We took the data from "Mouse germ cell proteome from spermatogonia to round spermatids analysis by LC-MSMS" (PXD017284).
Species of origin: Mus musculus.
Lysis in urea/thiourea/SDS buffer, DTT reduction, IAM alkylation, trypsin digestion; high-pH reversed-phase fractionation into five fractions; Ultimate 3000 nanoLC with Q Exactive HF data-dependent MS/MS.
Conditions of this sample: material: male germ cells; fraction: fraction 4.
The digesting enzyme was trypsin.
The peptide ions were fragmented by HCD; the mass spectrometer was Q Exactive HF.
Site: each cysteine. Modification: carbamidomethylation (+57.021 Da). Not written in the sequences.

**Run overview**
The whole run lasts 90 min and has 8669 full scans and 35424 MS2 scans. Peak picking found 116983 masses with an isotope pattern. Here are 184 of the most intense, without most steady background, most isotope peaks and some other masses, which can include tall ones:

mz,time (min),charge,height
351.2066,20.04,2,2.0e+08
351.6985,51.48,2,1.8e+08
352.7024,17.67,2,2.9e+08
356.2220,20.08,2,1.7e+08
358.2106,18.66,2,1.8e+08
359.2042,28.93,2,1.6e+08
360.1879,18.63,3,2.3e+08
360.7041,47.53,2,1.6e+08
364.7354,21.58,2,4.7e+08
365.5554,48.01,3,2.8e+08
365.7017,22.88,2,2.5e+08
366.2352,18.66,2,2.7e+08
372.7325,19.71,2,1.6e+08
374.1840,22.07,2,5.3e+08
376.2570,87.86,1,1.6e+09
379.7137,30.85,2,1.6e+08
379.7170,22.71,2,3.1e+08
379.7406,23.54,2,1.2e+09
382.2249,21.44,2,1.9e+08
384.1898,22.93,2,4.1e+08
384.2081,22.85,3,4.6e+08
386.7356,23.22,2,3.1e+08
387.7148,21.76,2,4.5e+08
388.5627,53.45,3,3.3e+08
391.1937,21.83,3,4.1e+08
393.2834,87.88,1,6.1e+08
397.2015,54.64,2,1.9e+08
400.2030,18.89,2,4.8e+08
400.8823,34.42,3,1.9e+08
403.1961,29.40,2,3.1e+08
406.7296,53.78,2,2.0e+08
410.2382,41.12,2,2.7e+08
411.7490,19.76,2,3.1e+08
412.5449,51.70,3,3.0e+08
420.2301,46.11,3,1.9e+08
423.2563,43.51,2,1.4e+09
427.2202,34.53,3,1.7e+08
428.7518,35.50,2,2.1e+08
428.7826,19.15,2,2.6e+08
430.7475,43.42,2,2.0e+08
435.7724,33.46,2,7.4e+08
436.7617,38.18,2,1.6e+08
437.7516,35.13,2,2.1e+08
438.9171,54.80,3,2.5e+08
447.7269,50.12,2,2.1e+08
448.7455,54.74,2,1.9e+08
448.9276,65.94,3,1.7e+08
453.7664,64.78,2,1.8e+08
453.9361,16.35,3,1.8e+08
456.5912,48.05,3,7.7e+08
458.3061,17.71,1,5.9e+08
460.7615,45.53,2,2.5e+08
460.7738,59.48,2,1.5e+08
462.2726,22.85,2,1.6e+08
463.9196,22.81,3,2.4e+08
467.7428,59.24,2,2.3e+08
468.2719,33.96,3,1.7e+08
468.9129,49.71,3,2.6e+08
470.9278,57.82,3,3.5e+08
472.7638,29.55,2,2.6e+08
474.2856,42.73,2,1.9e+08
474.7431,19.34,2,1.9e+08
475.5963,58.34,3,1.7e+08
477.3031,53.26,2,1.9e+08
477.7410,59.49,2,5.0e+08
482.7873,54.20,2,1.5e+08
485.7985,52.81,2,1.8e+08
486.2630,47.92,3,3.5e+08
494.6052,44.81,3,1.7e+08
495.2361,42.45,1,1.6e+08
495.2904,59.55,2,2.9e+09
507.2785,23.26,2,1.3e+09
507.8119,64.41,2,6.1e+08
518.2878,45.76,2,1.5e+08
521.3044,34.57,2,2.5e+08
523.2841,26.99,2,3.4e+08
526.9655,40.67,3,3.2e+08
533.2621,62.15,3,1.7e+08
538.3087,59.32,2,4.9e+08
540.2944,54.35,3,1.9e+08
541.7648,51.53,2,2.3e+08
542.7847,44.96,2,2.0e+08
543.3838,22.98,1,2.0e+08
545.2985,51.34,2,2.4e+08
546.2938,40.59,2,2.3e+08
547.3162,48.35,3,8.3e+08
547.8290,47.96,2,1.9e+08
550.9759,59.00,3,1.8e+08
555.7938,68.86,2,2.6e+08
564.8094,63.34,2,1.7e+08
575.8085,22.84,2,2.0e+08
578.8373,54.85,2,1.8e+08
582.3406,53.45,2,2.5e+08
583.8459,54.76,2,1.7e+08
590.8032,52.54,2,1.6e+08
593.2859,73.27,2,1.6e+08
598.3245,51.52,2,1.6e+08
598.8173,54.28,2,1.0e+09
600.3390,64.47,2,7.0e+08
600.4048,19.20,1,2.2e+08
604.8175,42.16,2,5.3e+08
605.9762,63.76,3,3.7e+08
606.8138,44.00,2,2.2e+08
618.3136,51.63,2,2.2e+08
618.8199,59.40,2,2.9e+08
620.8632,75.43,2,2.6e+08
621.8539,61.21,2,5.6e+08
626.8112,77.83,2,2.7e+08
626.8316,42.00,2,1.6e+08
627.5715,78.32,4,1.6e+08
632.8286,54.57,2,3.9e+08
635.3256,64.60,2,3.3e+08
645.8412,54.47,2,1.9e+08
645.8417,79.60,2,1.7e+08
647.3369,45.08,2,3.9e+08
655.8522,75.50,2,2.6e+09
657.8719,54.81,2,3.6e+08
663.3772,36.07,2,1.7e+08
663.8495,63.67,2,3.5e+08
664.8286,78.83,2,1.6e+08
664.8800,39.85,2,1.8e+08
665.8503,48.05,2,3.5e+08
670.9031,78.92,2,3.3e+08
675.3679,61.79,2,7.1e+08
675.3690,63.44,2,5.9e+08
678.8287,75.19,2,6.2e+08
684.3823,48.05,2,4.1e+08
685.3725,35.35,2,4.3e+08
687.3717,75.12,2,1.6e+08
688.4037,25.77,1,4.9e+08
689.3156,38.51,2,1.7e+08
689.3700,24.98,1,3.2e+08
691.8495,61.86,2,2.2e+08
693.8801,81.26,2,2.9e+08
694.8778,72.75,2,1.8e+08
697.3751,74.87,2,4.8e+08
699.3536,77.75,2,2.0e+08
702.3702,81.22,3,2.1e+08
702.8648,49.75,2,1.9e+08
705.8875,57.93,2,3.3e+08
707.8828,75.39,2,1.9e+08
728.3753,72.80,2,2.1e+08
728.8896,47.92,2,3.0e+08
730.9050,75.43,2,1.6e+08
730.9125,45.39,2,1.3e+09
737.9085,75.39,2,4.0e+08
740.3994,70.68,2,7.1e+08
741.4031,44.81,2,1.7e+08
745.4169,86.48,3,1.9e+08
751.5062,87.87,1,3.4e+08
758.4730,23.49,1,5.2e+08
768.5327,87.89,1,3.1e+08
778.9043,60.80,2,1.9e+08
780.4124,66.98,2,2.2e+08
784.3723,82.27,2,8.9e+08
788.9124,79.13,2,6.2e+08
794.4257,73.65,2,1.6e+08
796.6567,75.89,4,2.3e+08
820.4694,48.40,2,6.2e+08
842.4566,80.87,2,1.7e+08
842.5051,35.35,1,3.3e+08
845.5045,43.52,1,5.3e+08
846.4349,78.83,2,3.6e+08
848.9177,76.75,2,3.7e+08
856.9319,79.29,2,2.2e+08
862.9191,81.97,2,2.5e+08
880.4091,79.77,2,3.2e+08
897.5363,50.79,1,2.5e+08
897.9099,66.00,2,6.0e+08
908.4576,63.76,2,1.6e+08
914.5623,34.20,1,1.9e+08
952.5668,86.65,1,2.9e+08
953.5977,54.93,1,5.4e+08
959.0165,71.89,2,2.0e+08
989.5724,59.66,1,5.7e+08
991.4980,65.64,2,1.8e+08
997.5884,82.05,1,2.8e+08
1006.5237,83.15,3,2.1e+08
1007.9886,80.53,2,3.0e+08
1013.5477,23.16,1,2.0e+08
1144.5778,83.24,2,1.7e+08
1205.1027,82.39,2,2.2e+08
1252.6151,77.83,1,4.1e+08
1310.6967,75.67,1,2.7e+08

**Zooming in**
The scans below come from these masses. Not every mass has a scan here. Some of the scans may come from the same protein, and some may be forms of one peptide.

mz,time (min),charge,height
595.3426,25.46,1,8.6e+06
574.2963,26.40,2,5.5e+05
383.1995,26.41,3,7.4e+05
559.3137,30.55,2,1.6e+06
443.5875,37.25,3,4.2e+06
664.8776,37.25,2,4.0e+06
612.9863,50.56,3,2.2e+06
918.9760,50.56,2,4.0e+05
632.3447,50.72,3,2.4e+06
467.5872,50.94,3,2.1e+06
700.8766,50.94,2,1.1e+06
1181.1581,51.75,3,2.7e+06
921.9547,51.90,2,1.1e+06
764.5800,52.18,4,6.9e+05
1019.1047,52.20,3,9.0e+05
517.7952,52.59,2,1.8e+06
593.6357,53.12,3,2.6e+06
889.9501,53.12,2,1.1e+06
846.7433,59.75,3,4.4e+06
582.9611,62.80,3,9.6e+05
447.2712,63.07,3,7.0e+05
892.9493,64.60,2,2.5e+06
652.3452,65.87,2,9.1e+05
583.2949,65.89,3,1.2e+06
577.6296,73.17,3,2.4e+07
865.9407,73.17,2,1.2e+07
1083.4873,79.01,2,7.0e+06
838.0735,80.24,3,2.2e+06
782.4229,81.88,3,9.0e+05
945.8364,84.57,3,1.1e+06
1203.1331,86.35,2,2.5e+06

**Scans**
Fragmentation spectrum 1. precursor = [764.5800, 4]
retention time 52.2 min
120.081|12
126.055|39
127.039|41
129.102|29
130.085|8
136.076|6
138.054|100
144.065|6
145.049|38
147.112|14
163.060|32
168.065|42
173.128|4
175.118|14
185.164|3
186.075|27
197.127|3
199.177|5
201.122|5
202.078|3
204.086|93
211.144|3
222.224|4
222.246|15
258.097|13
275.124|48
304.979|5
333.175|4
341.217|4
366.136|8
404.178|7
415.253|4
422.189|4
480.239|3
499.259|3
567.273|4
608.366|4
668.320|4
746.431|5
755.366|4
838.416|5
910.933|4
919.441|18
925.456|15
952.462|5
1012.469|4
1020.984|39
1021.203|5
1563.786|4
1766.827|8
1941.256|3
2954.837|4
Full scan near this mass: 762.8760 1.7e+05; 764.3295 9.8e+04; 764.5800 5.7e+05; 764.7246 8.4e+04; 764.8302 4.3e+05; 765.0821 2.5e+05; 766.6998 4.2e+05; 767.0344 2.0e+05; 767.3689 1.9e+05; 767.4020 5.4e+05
Marked peaks: 138.054 ox HexNAc fragment; 204.086 ox HexNAc; 275.124 b2; 168.065 ox HexNAc-2H2O; 1020.984 Y1++; 129.102 y1-H2O; 186.075 ox HexNAc-H2O; 919.441 Y0++; 925.456 y9; 147.112 y1; 120.081 imm. F; 366.136 ox HexHexNAc; 130.085 y1-NH3; 404.178 b3-H2O; 136.076 imm. Y; 144.065 ox HexNAc fragment; 838.416 y8; 201.122 int(IS); 173.128 int(IS-CO); 422.189 b3; 668.320 y6; 333.175 y3; 567.273 y5; 480.239 y4
Ranked matches:
1. HHFYTN[Glycan:HexNAc2Hex5]ISGLTSFGEK selected as M+1	strong

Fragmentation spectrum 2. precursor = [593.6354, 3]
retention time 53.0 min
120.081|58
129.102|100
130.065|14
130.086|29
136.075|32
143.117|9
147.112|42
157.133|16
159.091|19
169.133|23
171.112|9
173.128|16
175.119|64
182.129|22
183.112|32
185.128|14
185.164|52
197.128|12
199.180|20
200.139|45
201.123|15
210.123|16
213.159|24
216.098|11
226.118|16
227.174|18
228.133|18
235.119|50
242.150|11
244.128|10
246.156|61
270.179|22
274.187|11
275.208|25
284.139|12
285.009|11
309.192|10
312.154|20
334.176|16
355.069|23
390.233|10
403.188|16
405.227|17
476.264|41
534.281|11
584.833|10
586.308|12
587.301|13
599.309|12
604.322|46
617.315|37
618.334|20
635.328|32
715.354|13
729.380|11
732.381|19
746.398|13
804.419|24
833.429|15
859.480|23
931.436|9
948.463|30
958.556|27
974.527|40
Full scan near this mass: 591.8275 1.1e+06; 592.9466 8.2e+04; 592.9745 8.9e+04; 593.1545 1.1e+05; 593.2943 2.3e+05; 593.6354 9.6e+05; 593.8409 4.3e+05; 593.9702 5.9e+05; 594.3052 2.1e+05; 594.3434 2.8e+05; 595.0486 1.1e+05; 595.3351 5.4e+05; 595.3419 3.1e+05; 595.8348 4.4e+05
Marked peaks: 175.119 y1; 235.119 b2; 604.322 y5; 476.264 y4; 617.315 b5-H2O; 635.328 b5; 948.463 y8; 312.154 int(PVD); 159.091 imm. W; 732.381 b6; 405.227 y3; 403.188 b3-H2O; 833.429 y7; 587.301 y5-NH3; 715.354 y6-NH3; 274.187 y2; 534.281 b4; 931.436 y8-NH3
Ranked matches:
1. HPWITPVDTQQAMVR	very strong

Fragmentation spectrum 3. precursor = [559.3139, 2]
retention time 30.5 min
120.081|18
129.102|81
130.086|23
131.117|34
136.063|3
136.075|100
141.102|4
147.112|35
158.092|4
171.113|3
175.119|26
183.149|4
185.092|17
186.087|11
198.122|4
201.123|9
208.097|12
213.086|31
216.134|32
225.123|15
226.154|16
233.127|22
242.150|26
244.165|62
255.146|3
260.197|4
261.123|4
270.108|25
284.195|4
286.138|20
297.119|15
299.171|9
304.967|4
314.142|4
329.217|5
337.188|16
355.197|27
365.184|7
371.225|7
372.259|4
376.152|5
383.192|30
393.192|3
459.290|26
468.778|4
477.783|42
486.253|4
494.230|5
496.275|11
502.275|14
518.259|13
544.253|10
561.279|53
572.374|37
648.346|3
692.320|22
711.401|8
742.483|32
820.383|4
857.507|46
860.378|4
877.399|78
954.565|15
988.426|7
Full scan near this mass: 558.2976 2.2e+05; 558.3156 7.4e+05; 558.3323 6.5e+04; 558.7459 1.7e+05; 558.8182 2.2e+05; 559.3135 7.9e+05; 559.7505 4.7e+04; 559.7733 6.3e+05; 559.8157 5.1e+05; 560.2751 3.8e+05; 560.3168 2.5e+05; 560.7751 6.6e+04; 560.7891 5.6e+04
Marked peaks: 136.075 imm. Y; 129.102 y1-H2O; 244.165 y2; 857.507 y8; 477.783 y9++; 572.374 y5; 147.112 y1; 742.483 y7; 383.192 int(PDGI); 459.290 y4; 270.108 int(PDG); 130.086 y1-NH3; 233.127 a2; 286.138 int(DGI); 226.154 y2-H2O; 954.565 y9; 496.275 int(PDGII); 371.225 int(GIIS); 329.217 int(ISK); 376.152 b3; 261.123 b2; 372.259 y3; 284.195 int(GII); 468.778 y9-H2O++
Ranked matches:
1. YPDGIISKPK	very strong
Likely also present: LQGQMPASMR, 2+, precursor 559.77. Ions: 175.119 y1; 242.150 b2; 299.171 b3; 393.192 y3; 561.279 y5; 692.320 y6; 820.383 y7; 877.399 y8

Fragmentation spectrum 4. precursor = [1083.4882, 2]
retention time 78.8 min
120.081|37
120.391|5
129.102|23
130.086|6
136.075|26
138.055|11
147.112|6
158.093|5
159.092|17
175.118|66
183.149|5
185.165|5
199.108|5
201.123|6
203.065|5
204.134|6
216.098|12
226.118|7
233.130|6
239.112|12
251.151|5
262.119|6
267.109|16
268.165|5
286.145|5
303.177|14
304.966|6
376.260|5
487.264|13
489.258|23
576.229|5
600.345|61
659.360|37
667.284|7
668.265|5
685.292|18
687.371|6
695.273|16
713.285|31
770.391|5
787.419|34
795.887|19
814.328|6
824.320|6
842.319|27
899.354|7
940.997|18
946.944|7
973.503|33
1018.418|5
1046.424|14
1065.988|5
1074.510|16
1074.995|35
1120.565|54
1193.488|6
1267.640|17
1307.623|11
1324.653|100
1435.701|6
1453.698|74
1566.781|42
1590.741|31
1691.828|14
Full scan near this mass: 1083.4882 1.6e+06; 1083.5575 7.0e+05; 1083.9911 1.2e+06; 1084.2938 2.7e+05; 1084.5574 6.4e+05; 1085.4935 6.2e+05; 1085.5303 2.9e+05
Marked peaks: 1324.653 y10; 1453.698 y11; 175.118 y1; 1120.565 y8; 120.081 imm. F; 659.360 y5; 1074.995 p-NH3++; 787.419 y6; 973.503 y7; 713.285 b7; 1590.741 y12; 842.319 b8; 489.258 y3; 795.887 y12++; 685.292 a7; 159.092 imm. W; 1267.640 y9; 695.273 b7-H2O; 267.109 int(HE); 1046.424 b10; 303.177 y2; 1691.828 y13; 216.098 int(NT); 239.112 int(TH); 1307.623 y10-NH3; 899.354 b9; 946.944 y15++; 1193.488 b11; 824.320 b8-H2O; 1435.701 y11-H2O; 814.328 a8; 203.065 int(SD); 576.229 b6; 1018.418 a10; 770.391 y6-NH3; 158.093 y1-NH3
Ranked matches:
1. ASDSNTHEGFFWQGLWQR	very strong

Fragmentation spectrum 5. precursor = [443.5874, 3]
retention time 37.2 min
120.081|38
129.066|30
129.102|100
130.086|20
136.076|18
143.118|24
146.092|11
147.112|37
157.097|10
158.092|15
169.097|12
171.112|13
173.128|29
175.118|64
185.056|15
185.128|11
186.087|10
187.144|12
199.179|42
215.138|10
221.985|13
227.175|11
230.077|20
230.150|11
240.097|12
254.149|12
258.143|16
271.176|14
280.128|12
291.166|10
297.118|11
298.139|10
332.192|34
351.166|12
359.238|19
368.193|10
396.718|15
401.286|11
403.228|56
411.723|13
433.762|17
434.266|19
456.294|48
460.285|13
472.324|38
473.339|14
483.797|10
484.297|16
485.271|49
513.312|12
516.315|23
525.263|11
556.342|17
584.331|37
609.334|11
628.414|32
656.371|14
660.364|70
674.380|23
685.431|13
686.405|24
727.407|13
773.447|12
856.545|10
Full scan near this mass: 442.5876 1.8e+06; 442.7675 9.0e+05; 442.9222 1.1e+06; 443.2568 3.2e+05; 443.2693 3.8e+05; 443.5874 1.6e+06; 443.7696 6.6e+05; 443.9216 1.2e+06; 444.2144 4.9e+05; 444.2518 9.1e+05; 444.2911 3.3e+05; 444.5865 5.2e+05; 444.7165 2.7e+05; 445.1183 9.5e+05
Marked peaks: 129.102 y1-H2O; 403.228 y4; 485.271 b5; 147.112 y1; 332.192 y3; 674.380 y7; 516.315 y5; 130.086 y1-NH3; 258.143 y2-NH3; 656.371 y7-H2O; 727.407 y8-H2O; 169.097 b2-NH3
Ranked matches:
1. KGLGEVAGTIAGQK	very strong

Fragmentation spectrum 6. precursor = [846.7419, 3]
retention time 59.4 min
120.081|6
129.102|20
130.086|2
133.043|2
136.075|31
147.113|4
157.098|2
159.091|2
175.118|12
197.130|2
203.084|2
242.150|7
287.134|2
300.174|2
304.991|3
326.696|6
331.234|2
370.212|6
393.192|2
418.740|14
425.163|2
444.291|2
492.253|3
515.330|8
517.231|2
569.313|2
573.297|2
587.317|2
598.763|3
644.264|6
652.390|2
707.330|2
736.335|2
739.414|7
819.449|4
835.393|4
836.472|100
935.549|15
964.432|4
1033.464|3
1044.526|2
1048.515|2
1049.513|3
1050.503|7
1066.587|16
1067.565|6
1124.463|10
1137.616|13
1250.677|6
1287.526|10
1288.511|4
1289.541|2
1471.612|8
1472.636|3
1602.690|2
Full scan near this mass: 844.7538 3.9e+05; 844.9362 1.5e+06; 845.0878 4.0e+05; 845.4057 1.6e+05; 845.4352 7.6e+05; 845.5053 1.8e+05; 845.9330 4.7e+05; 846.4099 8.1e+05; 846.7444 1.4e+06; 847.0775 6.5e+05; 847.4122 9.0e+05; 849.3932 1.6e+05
Marked peaks: 836.472 y8; 136.075 imm. Y; 1066.587 y10; 935.549 y9; 418.740 y8++; 1137.616 y11; 175.118 y1; 515.330 y5; 739.414 y7; 370.212 y7++; 326.696 y6++; 819.449 y8-NH3; 1288.511 b10; 1472.636 b12; 492.253 int(PSHAV); 203.084 int(AM); 444.291 y4; 133.043 imm. C(cam); 569.313 y11++; 652.390 y6; 197.130 int(VP)
Ranked matches:
1. KSVDDYQECYLAMVPSHAVVAR	strong

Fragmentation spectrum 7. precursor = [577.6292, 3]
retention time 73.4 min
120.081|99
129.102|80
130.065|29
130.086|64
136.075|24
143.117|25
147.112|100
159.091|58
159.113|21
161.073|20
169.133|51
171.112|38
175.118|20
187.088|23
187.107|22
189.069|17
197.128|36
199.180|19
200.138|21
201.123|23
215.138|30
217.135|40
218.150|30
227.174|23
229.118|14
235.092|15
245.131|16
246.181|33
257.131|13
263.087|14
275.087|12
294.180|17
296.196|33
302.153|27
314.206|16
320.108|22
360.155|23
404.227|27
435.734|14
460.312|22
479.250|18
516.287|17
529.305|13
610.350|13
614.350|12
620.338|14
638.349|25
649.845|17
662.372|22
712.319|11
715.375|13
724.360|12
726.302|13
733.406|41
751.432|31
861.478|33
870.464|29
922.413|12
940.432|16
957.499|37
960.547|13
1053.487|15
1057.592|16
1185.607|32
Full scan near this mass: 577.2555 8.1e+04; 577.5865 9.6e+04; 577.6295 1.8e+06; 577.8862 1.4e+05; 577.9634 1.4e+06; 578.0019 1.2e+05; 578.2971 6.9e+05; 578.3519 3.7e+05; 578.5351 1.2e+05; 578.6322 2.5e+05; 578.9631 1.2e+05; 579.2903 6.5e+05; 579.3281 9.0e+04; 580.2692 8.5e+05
Marked peaks: 147.112 y1; 129.102 y1-H2O; 130.086 y1-NH3; 733.406 y7; 171.112 b2; 957.499 y9; 296.196 int(TLV-H2O); 246.181 y2; 1185.607 y11; 870.464 y8; 302.153 b3; 143.117 a2; 360.155 int(MID); 662.372 y6; 460.312 y4; 320.108 int(GMM); 479.250 y9++; 649.845 y12++; 314.206 int(TLV); 435.734 y8++; 715.375 y13++
Ranked matches:
1. LGMMIDLSHASDTLVK	very strong

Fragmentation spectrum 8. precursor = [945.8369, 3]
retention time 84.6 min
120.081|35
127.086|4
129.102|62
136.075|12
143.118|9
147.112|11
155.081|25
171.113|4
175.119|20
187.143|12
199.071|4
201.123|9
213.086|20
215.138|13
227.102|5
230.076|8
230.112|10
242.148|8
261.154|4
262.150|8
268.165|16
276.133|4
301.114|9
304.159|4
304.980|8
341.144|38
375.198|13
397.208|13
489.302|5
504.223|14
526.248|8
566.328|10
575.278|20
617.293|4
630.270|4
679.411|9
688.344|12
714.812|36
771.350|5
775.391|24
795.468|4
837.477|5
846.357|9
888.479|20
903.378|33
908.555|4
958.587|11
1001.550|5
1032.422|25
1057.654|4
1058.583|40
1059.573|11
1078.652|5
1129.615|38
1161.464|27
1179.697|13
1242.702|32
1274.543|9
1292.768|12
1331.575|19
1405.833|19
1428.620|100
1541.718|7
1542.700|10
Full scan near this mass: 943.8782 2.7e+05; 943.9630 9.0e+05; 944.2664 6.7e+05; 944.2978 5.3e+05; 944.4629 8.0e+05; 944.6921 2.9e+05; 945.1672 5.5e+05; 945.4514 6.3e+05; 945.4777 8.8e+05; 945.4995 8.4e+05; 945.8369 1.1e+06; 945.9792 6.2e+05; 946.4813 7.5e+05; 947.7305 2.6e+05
Marked peaks: 1428.620 y12; 714.812 y12++; 903.378 y7; 1161.464 y9; 1032.422 y8; 175.119 y1; 1331.575 y11; 268.165 int(PGL); 1179.697 b12; 215.138 b2; 397.208 int(PGLE); 136.075 imm. Y; 1292.768 b13; 187.143 a2; 566.328 int(PGLQGL); 846.357 y6; 1274.543 y10; 526.248 int(PGLEE); 1541.718 y13; 771.350 y13++; 908.555 b9; 304.159 y2; 795.468 b8
Ranked matches:
1. TLKPGLQGLLTGILPGLEEGSEYYER selected as M+2	very strong

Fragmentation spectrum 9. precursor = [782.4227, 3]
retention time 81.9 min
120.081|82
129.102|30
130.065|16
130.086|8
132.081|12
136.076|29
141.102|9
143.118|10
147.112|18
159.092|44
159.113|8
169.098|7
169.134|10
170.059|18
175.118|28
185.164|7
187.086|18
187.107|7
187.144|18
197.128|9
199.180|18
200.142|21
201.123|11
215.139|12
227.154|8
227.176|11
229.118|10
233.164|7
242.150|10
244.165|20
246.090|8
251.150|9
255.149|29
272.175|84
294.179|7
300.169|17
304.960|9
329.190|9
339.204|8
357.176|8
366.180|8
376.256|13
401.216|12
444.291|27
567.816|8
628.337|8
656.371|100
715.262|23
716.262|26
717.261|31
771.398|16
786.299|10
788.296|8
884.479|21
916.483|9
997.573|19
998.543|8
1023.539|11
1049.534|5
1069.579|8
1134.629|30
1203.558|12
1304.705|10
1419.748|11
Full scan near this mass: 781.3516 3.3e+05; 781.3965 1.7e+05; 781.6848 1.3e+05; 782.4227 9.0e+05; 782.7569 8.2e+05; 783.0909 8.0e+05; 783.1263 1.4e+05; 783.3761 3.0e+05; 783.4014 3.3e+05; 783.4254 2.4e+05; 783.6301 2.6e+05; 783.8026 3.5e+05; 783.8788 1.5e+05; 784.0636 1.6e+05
Marked peaks: 656.371 y6; 272.175 a2; 159.092 imm. W; 1134.629 y10; 175.118 y1; 444.291 y4; 884.479 y8; 997.573 y9; 300.169 b2; 771.398 y7; 401.216 b3; 1419.748 y13; 1023.539 y19++; 916.483 y17++; 567.816 y10++; 357.176 int(QLD)
Ranked matches:
1. WITLGNQLDGIHLLDPDVVAR	very strong

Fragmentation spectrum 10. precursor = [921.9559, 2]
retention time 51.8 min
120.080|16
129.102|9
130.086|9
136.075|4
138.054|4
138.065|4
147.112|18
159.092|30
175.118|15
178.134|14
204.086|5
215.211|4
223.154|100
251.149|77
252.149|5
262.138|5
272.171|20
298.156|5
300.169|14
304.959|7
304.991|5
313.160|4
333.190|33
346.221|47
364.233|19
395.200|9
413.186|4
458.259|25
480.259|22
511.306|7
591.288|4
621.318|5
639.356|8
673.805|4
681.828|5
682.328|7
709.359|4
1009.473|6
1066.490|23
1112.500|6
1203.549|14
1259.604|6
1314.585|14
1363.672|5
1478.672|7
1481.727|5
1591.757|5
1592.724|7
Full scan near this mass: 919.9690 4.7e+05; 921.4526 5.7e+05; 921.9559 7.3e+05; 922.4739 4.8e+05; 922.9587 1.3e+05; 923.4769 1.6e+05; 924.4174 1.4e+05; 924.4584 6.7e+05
Marked peaks: 223.154 a2; 251.149 b2; 346.221 b3-H2O; 333.190 y2; 159.092 imm. W; 1066.490 y9; 480.259 y3; 364.233 b3; 147.112 y1; 120.080 imm. F; 1314.585 y11-NH3; 1203.549 y10; 129.102 y1-H2O; 130.086 y1-NH3; 639.356 b5; 682.328 b12++ M+1; 1478.672 y12; 511.306 b4; 1009.473 y8; 1591.757 y13; 681.828 b12++; 709.359 y5; 591.288 y4-NH3
Ranked matches:
1. HILFQHGGQDTQFWK selected as M+1	very strong

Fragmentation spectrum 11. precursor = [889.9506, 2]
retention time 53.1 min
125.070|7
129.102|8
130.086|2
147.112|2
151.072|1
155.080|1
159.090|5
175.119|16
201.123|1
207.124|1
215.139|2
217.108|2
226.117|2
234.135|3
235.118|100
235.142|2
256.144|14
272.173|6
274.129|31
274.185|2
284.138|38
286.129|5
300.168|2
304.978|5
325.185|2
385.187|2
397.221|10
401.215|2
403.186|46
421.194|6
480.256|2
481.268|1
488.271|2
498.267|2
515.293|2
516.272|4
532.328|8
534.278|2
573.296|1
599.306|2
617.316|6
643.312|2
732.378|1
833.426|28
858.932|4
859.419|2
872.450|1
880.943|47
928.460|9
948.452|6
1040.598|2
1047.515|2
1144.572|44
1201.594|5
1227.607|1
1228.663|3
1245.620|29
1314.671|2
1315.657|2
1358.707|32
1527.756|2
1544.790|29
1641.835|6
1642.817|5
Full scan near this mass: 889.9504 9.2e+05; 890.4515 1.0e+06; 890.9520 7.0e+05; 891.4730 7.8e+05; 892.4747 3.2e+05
The same neutral mass as scan 2, in a different charge state and at about the same time. The peaks in common include scan 2's b2, b4, b6, y1, y2, y7 and y8.
Marked peaks: 235.118 b2; 880.943 p-H2O++; 403.186 b3-H2O; 1144.572 y10; 284.138 int(PW); 1358.707 y12; 1544.790 y13; 1245.620 y11; 833.426 y7; 175.119 y1; 256.144 int(PW-CO); 397.221 int(PWI); 928.460 b8-H2O; 272.173 int(WI-CO); 1641.835 y14; 617.316 b5-H2O; 421.194 b3; 948.452 y8; 159.090 imm. W; 516.272 b4-H2O; 534.278 b4; 1527.756 y13-NH3; 498.267 int(PWIT); 300.168 int(WI); 643.312 b11-H2O++; 215.139 int(IT); 274.185 y2; 401.215 int(WIT); 217.108 b2-H2O; 1047.515 b9; 1227.607 y11-H2O; 732.378 b6; 207.124 a2
Ranked matches:
1. HPWITPVDTQQAMVR	very strong

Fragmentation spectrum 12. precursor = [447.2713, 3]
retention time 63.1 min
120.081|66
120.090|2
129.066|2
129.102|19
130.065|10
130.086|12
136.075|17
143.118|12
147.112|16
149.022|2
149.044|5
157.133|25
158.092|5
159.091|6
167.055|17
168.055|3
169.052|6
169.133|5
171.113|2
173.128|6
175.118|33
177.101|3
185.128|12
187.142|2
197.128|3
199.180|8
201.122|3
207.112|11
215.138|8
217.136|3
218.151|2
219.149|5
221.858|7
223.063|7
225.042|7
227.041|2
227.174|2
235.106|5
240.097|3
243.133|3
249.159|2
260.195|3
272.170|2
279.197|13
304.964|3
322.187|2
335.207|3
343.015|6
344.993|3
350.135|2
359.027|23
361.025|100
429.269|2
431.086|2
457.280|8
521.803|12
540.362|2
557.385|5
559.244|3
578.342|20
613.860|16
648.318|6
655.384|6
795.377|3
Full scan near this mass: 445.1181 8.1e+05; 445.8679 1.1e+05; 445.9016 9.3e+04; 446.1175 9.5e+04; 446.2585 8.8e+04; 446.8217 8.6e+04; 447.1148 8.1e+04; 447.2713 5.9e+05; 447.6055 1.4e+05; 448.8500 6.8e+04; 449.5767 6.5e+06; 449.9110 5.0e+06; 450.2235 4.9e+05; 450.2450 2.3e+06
Marked peaks: 175.118 y1; 157.133 a2; 578.342 y9++; 613.860 y10++; 279.197 y4++; 185.128 b2; 521.803 y8++; 457.280 y7++; 655.384 y5-NH3; 557.385 y4; 158.092 y1-NH3; 540.362 y4-NH3
Ranked matches:
1. LALEQIDLIRR	very strong

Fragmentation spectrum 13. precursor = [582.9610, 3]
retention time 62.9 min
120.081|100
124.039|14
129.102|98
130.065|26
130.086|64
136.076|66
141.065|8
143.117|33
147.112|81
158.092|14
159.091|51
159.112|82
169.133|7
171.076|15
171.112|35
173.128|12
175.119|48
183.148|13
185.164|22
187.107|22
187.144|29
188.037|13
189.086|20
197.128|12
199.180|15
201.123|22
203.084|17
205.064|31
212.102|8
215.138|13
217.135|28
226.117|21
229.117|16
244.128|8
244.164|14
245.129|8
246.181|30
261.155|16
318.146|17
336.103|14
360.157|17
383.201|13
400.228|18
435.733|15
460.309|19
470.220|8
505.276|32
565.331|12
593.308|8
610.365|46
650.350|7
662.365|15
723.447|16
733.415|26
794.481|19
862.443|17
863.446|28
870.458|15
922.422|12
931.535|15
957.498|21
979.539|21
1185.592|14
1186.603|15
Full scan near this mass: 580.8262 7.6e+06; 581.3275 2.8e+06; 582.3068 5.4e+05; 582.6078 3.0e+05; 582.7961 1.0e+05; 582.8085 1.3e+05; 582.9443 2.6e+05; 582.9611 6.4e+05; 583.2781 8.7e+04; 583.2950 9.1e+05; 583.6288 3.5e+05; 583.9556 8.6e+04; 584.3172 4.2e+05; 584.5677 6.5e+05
Against scan 7, the neutral mass is about 16.00 Da heavier. The peaks in common include that scan's y2, y4, y6, y7, y8, y8++, y9 and y11. Shifted by that mass: scan 7's b3 to 318.146.
Marked peaks: 129.102 y1-H2O; 147.112 y1; 130.086 y1-NH3; 171.112 b2; 143.117 a2; 246.181 y2; 733.415 y7; 957.498 y9; 460.309 y4; 318.146 b3; 360.157 int(MID); 1186.603 y11 M+1; 870.458 y8; 662.365 y6; 435.733 y8++; 336.103 int(GM[Oxidation]M); 1185.592 y11; 593.308 y11++
Ranked matches:
1. LGM[Oxidation]MIDLSHASDTLVK	strong
2. LGMM[Oxidation]IDLSHASDTLVK	very weak
Same sequence; the site is what is uncertain.

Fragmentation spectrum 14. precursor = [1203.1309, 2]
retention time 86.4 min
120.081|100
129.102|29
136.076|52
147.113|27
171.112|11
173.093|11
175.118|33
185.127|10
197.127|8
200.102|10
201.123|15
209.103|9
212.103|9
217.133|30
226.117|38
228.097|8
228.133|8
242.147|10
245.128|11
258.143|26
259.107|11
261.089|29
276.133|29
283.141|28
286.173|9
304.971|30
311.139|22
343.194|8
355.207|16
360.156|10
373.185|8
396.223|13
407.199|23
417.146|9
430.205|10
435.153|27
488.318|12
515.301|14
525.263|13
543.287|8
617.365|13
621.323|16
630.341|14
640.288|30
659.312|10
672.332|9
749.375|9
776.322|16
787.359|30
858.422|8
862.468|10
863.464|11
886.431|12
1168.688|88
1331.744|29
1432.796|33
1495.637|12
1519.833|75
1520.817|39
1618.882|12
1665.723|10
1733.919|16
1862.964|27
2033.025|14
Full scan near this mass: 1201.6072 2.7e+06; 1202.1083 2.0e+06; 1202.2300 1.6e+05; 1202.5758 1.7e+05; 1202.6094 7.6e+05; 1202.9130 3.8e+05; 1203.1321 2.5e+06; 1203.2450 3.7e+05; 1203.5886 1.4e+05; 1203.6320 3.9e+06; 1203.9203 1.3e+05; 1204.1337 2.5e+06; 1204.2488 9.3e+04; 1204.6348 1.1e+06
Marked peaks: 120.081 imm. F; 1168.688 y10; 1519.833 y13; 136.076 imm. Y; 226.117 int(PQ); 175.118 y1; 1432.796 y12; 787.359 b7; 640.288 int(PQGLED); 217.133 a2; 1331.744 y11; 283.141 int(PQG); 1862.964 y16; 1733.919 y15; 201.123 int(LS); 396.223 int(PQGL); 617.365 y5; 525.263 int(PQGLE); 886.431 b8; 1618.882 y14; 488.318 y4; 171.112 int(GL); 245.128 b2; 430.205 b4; 672.332 b6; 373.185 b3; 197.127 int(PV); 543.287 b5
Ranked matches:
1. FPQGLEDVSTYPVLIEELLSR	very strong

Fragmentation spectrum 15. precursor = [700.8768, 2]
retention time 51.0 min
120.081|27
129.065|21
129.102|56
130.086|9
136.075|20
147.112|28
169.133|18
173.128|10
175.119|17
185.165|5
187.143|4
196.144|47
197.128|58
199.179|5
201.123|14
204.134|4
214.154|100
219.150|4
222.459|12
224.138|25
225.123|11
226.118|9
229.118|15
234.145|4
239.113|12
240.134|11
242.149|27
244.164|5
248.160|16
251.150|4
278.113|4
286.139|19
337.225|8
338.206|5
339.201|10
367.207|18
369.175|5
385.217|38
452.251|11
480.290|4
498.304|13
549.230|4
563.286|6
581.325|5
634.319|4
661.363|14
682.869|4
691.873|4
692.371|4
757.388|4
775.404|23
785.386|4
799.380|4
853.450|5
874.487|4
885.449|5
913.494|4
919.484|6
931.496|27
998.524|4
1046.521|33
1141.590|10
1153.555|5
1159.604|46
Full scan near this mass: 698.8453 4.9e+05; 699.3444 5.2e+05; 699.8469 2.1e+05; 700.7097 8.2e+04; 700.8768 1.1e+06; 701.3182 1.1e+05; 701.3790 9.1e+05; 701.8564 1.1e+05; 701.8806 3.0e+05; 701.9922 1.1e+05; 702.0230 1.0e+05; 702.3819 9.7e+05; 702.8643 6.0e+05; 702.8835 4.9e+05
Marked peaks: 214.154 a2; 129.102 y1-H2O; 1159.604 y10; 385.217 y3; 1046.521 y9; 147.112 y1; 931.496 y8; 242.149 b2; 224.138 b2-H2O; 775.404 y6; 136.075 imm. Y; 286.139 int(LDG); 367.207 y3-H2O; 248.160 y2; 229.118 int(LD); 201.123 int(LD-CO); 661.363 y5; 498.304 y4; 239.113 int(HT); 452.251 b4-H2O; 225.123 b2-NH3; 1141.590 y10-H2O; 130.086 y1-NH3; 337.225 b3-H2O; 885.449 b8-H2O; 338.206 b3-NH3; 998.524 b9-H2O; 251.150 int(LH); 692.371 p-NH3++; 278.113 int(NY); 480.290 y4-H2O; 691.873 p-H2O++
Ranked matches:
1. QILDGVNYLHTK	very strong

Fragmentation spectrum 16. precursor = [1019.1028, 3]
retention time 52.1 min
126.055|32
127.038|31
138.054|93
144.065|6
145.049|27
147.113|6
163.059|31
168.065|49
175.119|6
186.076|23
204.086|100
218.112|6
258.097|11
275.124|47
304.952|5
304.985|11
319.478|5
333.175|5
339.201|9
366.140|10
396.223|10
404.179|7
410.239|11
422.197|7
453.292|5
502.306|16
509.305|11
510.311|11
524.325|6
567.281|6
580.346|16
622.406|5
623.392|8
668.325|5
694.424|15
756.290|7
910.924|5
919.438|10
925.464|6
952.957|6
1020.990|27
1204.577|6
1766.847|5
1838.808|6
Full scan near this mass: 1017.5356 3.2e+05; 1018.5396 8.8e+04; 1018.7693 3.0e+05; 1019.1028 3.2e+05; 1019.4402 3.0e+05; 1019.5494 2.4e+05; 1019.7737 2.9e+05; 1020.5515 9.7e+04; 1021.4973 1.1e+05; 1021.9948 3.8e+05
Marked peaks: 204.086 ox HexNAc; 138.054 ox HexNAc fragment; 168.065 ox HexNAc-2H2O; 275.124 b2; 1020.990 Y1++; 186.076 ox HexNAc-H2O; 366.140 ox HexHexNAc; 919.438 Y0++; 404.179 b3-H2O; 422.197 b3; 147.113 y1; 925.464 y9; 567.281 y5; 144.065 ox HexNAc fragment; 668.325 y6; 333.175 y3
Ranked matches:
1. HHFYTN[Glycan:HexNAc2Hex5]ISGLTSFGEK selected as M+1	strong

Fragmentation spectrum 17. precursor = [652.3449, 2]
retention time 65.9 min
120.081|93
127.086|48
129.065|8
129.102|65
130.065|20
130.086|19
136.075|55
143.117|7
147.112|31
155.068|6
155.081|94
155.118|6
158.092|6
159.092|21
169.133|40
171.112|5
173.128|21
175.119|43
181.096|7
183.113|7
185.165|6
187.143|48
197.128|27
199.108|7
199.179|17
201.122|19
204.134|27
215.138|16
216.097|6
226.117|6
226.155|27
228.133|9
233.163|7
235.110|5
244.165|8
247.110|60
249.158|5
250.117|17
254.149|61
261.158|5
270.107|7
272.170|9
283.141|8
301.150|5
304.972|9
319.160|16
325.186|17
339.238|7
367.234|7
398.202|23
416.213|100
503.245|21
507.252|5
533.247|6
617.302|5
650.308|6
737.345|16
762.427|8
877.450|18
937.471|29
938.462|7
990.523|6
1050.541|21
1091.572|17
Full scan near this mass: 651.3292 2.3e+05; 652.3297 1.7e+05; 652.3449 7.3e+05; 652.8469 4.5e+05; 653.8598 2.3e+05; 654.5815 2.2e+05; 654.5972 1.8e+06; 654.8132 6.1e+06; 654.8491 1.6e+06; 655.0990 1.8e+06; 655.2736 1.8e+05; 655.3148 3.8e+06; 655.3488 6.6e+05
Marked peaks: 416.213 y4; 155.081 b2; 120.081 imm. F; 129.102 y1-H2O; 254.149 b3; 127.086 a2; 169.133 int(PV-CO); 147.112 y1; 226.155 a3; 197.128 int(PV); 204.134 y2; 398.202 y4-H2O; 503.245 y5; 1050.541 y10; 173.128 int(LS-CO); 130.086 y1-NH3; 201.122 int(LS); 319.160 y3; 737.345 y7; 339.238 a4; 367.234 b4; 270.107 int(PN[Deamidated]G); 183.113 int(LS-H2O); 650.308 y6; 301.150 y3-H2O
Ranked matches:
1. GPVLSLSFSPN[Deamidated]GK	very strong

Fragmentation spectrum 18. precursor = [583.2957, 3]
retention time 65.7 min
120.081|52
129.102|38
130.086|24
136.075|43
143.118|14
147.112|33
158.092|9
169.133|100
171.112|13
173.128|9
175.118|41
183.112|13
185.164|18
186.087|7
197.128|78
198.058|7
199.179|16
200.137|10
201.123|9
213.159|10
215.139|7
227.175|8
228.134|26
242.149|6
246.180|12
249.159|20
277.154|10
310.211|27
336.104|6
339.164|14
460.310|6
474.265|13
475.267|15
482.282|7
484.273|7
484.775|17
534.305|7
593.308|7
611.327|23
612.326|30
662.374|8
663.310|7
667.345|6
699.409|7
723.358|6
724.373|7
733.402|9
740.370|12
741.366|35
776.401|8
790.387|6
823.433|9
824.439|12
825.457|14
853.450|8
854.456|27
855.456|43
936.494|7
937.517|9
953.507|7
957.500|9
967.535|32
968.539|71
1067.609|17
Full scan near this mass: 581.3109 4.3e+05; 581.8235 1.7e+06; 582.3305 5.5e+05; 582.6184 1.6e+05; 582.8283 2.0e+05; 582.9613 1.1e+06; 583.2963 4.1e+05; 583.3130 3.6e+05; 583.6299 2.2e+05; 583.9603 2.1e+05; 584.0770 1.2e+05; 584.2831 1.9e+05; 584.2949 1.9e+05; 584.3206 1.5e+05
Marked peaks: 129.102 y1-H2O; 147.112 y1; 854.456 y8-NH3 M+1; 130.086 y1-NH3; 143.118 a2; 171.112 b2; 246.180 y2; 957.500 y9; 733.402 y7; 853.450 y8-NH3; 662.374 y6; 593.308 y11++; 790.387 b7; 460.310 y4; 723.358 y13++
Ranked matches:
1. LGMM[Oxidation]IDLSHASDTLVK selected as M+1	moderate
2. LGM[Oxidation]MIDLSHASDTLVK selected as M+1	very weak
Same sequence; the site is what is uncertain.

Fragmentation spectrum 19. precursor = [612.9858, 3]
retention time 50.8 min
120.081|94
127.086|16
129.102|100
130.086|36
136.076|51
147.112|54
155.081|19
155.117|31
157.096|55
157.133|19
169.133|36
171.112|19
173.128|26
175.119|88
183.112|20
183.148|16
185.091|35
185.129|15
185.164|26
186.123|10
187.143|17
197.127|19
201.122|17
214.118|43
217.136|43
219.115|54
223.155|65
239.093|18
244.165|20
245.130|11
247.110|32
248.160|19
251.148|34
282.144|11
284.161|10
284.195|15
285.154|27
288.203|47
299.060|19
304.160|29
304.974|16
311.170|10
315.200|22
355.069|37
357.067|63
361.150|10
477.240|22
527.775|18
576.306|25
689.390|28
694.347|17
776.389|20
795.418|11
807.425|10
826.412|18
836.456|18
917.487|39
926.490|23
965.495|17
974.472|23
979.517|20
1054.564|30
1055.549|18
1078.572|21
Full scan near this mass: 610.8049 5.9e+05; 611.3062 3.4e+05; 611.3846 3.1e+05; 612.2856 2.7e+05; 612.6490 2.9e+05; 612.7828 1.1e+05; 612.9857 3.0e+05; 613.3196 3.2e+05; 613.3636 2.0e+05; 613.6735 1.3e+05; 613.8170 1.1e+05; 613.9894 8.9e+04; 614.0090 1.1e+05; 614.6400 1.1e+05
Marked peaks: 129.102 y1-H2O; 147.112 y1; 219.115 a2; 130.086 y1-NH3; 247.110 b2; 315.200 y3; 1078.572 y10; 183.112 b2-CH4SO; 836.456 y8; 965.495 y9; 201.122 y2-NH3; 361.150 b3
Ranked matches:
1. M[Oxidation]VNPTTVLESPHSLPAK	strong

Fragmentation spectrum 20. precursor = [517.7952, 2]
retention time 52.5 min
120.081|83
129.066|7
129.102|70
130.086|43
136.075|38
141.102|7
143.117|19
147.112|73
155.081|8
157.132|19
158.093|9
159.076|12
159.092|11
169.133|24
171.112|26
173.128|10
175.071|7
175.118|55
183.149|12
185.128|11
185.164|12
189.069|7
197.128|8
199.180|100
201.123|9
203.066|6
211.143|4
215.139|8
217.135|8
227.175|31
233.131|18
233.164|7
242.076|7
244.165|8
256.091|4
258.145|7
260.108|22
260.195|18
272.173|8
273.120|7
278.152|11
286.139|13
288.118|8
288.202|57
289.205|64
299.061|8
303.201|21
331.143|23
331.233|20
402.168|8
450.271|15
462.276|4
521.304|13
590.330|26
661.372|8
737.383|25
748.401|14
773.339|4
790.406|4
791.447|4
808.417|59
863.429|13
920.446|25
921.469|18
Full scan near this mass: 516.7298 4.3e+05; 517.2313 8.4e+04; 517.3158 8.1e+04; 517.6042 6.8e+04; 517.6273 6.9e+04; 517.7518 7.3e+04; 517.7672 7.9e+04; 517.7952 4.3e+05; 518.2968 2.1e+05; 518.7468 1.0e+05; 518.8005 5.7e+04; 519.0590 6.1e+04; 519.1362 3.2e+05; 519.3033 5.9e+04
Marked peaks: 199.180 a2; 120.081 imm. F; 147.112 y1; 129.102 y1-H2O; 808.417 y8; 130.086 y1-NH3; 227.175 b2; 737.383 y7; 303.201 y3; 450.271 y4; 521.304 y5; 288.118 int(ASE); 790.406 y8-H2O
Ranked matches:
1. LLASEAFGVK	very strong

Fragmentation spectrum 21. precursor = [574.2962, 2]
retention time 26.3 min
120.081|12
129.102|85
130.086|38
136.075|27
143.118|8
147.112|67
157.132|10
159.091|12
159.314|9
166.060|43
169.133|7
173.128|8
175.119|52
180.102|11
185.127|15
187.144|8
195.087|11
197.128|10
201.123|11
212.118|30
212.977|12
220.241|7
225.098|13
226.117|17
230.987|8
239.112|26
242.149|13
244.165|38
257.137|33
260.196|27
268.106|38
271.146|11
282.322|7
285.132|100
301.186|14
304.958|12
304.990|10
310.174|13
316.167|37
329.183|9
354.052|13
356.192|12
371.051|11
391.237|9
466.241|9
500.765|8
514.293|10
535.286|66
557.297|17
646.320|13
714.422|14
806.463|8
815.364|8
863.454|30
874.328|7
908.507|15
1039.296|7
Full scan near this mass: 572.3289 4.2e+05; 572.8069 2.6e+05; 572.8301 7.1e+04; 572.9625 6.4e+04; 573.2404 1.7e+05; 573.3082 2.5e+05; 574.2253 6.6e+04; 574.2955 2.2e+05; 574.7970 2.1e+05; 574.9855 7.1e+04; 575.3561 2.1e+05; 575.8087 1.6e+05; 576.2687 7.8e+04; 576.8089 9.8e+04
Marked peaks: 285.132 b2; 129.102 y1-H2O; 147.112 y1; 535.286 y4; 130.086 y1-NH3; 257.137 a2; 863.454 y7; 136.075 imm. Y; 310.174 y2; 646.320 y5-NH3; 120.081 imm. F; 329.183 int(SIQ); 466.241 int(HSIQ); 500.765 y8++
Ranked matches:
1. FHSIQPQYK	very strong

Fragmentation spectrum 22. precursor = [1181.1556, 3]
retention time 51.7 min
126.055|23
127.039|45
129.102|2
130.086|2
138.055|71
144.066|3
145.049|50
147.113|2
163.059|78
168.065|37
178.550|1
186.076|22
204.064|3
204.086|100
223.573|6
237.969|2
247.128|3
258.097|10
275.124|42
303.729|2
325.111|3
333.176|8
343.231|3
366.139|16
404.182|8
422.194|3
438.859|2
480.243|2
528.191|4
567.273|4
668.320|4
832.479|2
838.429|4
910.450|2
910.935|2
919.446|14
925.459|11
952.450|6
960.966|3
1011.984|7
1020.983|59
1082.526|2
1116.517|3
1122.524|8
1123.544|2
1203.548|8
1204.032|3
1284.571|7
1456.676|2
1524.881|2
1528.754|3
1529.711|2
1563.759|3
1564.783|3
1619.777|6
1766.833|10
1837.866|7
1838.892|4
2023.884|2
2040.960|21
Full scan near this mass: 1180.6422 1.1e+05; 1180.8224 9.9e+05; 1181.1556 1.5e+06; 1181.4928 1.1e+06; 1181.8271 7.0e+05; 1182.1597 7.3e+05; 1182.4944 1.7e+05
Marked peaks: 204.086 ox HexNAc; 138.055 ox HexNAc fragment; 1020.983 Y1++; 275.124 b2; 168.065 ox HexNAc-2H2O; 186.076 ox HexNAc-H2O; 2040.960 Y1; 366.139 ox HexHexNAc; 919.446 Y0++; 925.459 y9; 1122.524 Y2++; 333.176 y3; 404.182 b3-H2O; 1203.548 Y3++; 1284.571 Y4++; 1837.866 Y0; 567.273 y5; 838.429 y8; 528.191 ox Hex2HexNAc; 668.320 y6; 422.194 b3; 144.066 ox HexNAc fragment; 247.128 a2; 1563.759 y14; 480.243 y4; 147.113 y1; 129.102 y1-H2O; 130.086 y1-NH3
Ranked matches:
1. HHFYTN[Glycan:HexNAc2Hex8]ISGLTSFGEK selected as M+1	strong

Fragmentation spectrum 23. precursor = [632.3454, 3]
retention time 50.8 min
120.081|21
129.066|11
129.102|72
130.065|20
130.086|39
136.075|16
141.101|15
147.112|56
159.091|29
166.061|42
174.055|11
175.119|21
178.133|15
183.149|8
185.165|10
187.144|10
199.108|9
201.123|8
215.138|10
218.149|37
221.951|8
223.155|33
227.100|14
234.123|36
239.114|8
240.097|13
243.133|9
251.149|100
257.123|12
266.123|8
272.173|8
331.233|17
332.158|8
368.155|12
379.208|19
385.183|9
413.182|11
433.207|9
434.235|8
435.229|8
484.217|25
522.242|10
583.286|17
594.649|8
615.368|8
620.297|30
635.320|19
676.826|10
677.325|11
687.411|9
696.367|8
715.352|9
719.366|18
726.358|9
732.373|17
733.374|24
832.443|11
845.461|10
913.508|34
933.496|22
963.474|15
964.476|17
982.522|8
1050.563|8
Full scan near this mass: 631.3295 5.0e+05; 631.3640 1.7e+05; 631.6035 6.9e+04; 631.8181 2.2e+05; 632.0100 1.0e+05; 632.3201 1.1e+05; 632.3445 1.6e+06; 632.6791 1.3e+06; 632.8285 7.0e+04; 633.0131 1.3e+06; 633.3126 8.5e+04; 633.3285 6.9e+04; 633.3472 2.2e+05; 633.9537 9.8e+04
Marked peaks: no assignments
Ranked matches: no peptide assigned

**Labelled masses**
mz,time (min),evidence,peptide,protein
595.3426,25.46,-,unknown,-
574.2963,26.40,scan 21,FHSIQPQYK,Stau2
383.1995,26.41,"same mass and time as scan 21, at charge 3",FHSIQPQYK,Stau2
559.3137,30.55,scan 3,YPDGIISKPK,Mettl3
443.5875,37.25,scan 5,KGLGEVAGTIAGQK,Mettl3
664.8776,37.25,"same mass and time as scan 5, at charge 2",KGLGEVAGTIAGQK,Mettl3
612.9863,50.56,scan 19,M[Oxidation]VNPTTVLESPHSLPAK,Huwe1
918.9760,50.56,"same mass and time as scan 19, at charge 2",M[Oxidation]VNPTTVLESPHSLPAK,Huwe1
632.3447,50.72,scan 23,unknown,-
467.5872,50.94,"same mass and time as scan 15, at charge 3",QILDGVNYLHTK,Dapk2
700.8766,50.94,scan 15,QILDGVNYLHTK,Dapk2
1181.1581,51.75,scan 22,HHFYTN[Glycan:HexNAc2Hex8]ISGLTSFGEK selected as M+1,Dpep3
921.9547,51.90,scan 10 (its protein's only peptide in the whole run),HILFQHGGQDTQFWK selected as M+1,Fbxo6 (rests on one peptide)
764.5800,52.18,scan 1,HHFYTN[Glycan:HexNAc2Hex5]ISGLTSFGEK selected as M+1,Dpep3
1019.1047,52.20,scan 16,HHFYTN[Glycan:HexNAc2Hex5]ISGLTSFGEK selected as M+1,Dpep3
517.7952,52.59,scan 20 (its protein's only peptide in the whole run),LLASEAFGVK,Whr1 (rests on one peptide)
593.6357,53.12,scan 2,HPWITPVDTQQAMVR,Dapk2
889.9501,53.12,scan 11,HPWITPVDTQQAMVR,Dapk2
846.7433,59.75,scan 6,KSVDDYQECYLAMVPSHAVVAR,"TF of Bos taurus, a contaminant"
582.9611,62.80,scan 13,LGM[Oxidation]MIDLSHASDTLVK (site uncertain),Dpep3
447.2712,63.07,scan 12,LALEQIDLIRR,Dpep3
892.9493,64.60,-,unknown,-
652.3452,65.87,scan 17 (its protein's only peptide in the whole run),GPVLSLSFSPN[Deamidated]GK,Taf5l (rests on one peptide)
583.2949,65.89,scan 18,LGMM[Oxidation]IDLSHASDTLVK selected as M+1 (site uncertain),Dpep3
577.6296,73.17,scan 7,LGMMIDLSHASDTLVK,Dpep3
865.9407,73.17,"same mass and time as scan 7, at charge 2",LGMMIDLSHASDTLVK,Dpep3
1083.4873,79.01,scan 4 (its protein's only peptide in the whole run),ASDSNTHEGFFWQGLWQR,Fbxo6 (rests on one peptide)
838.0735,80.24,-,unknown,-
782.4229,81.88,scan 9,WITLGNQLDGIHLLDPDVVAR,Mettl3
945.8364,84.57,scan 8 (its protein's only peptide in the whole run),TLKPGLQGLLTGILPGLEEGSEYYER selected as M+2,Dop1a (rests on one peptide)
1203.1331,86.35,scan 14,FPQGLEDVSTYPVLIEELLSR,Dpep3

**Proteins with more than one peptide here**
- Scans 1, 7, 12, 13, 14, 16, 18 and 22: 4 peptides of Dipeptidase 3 (Dpep3, Q9DA79). These scans cover residues 153-163, 235-250, 258-273 and 363-383 of its 493 residues.
- Scans 2, 11 and 15: 2 peptides of Death-associated protein kinase 2 (Dapk2, Q8VDF3). These scans cover residues 132-143 and 282-296 of its 370 residues.
- Scans 3, 5 and 9: 3 peptides of N(6)-adenosine-methyltransferase catalytic subunit METTL3 (Mettl3, Q8C3P7). These scans cover residues 164-177, 544-564 and 569-578 of its 580 residues.
- Scans 4 and 10: 2 peptides of F-box only protein 6 (Fbxo6, Q9QZN4). These scans cover residues 220-234 and 275-292 of its 295 residues.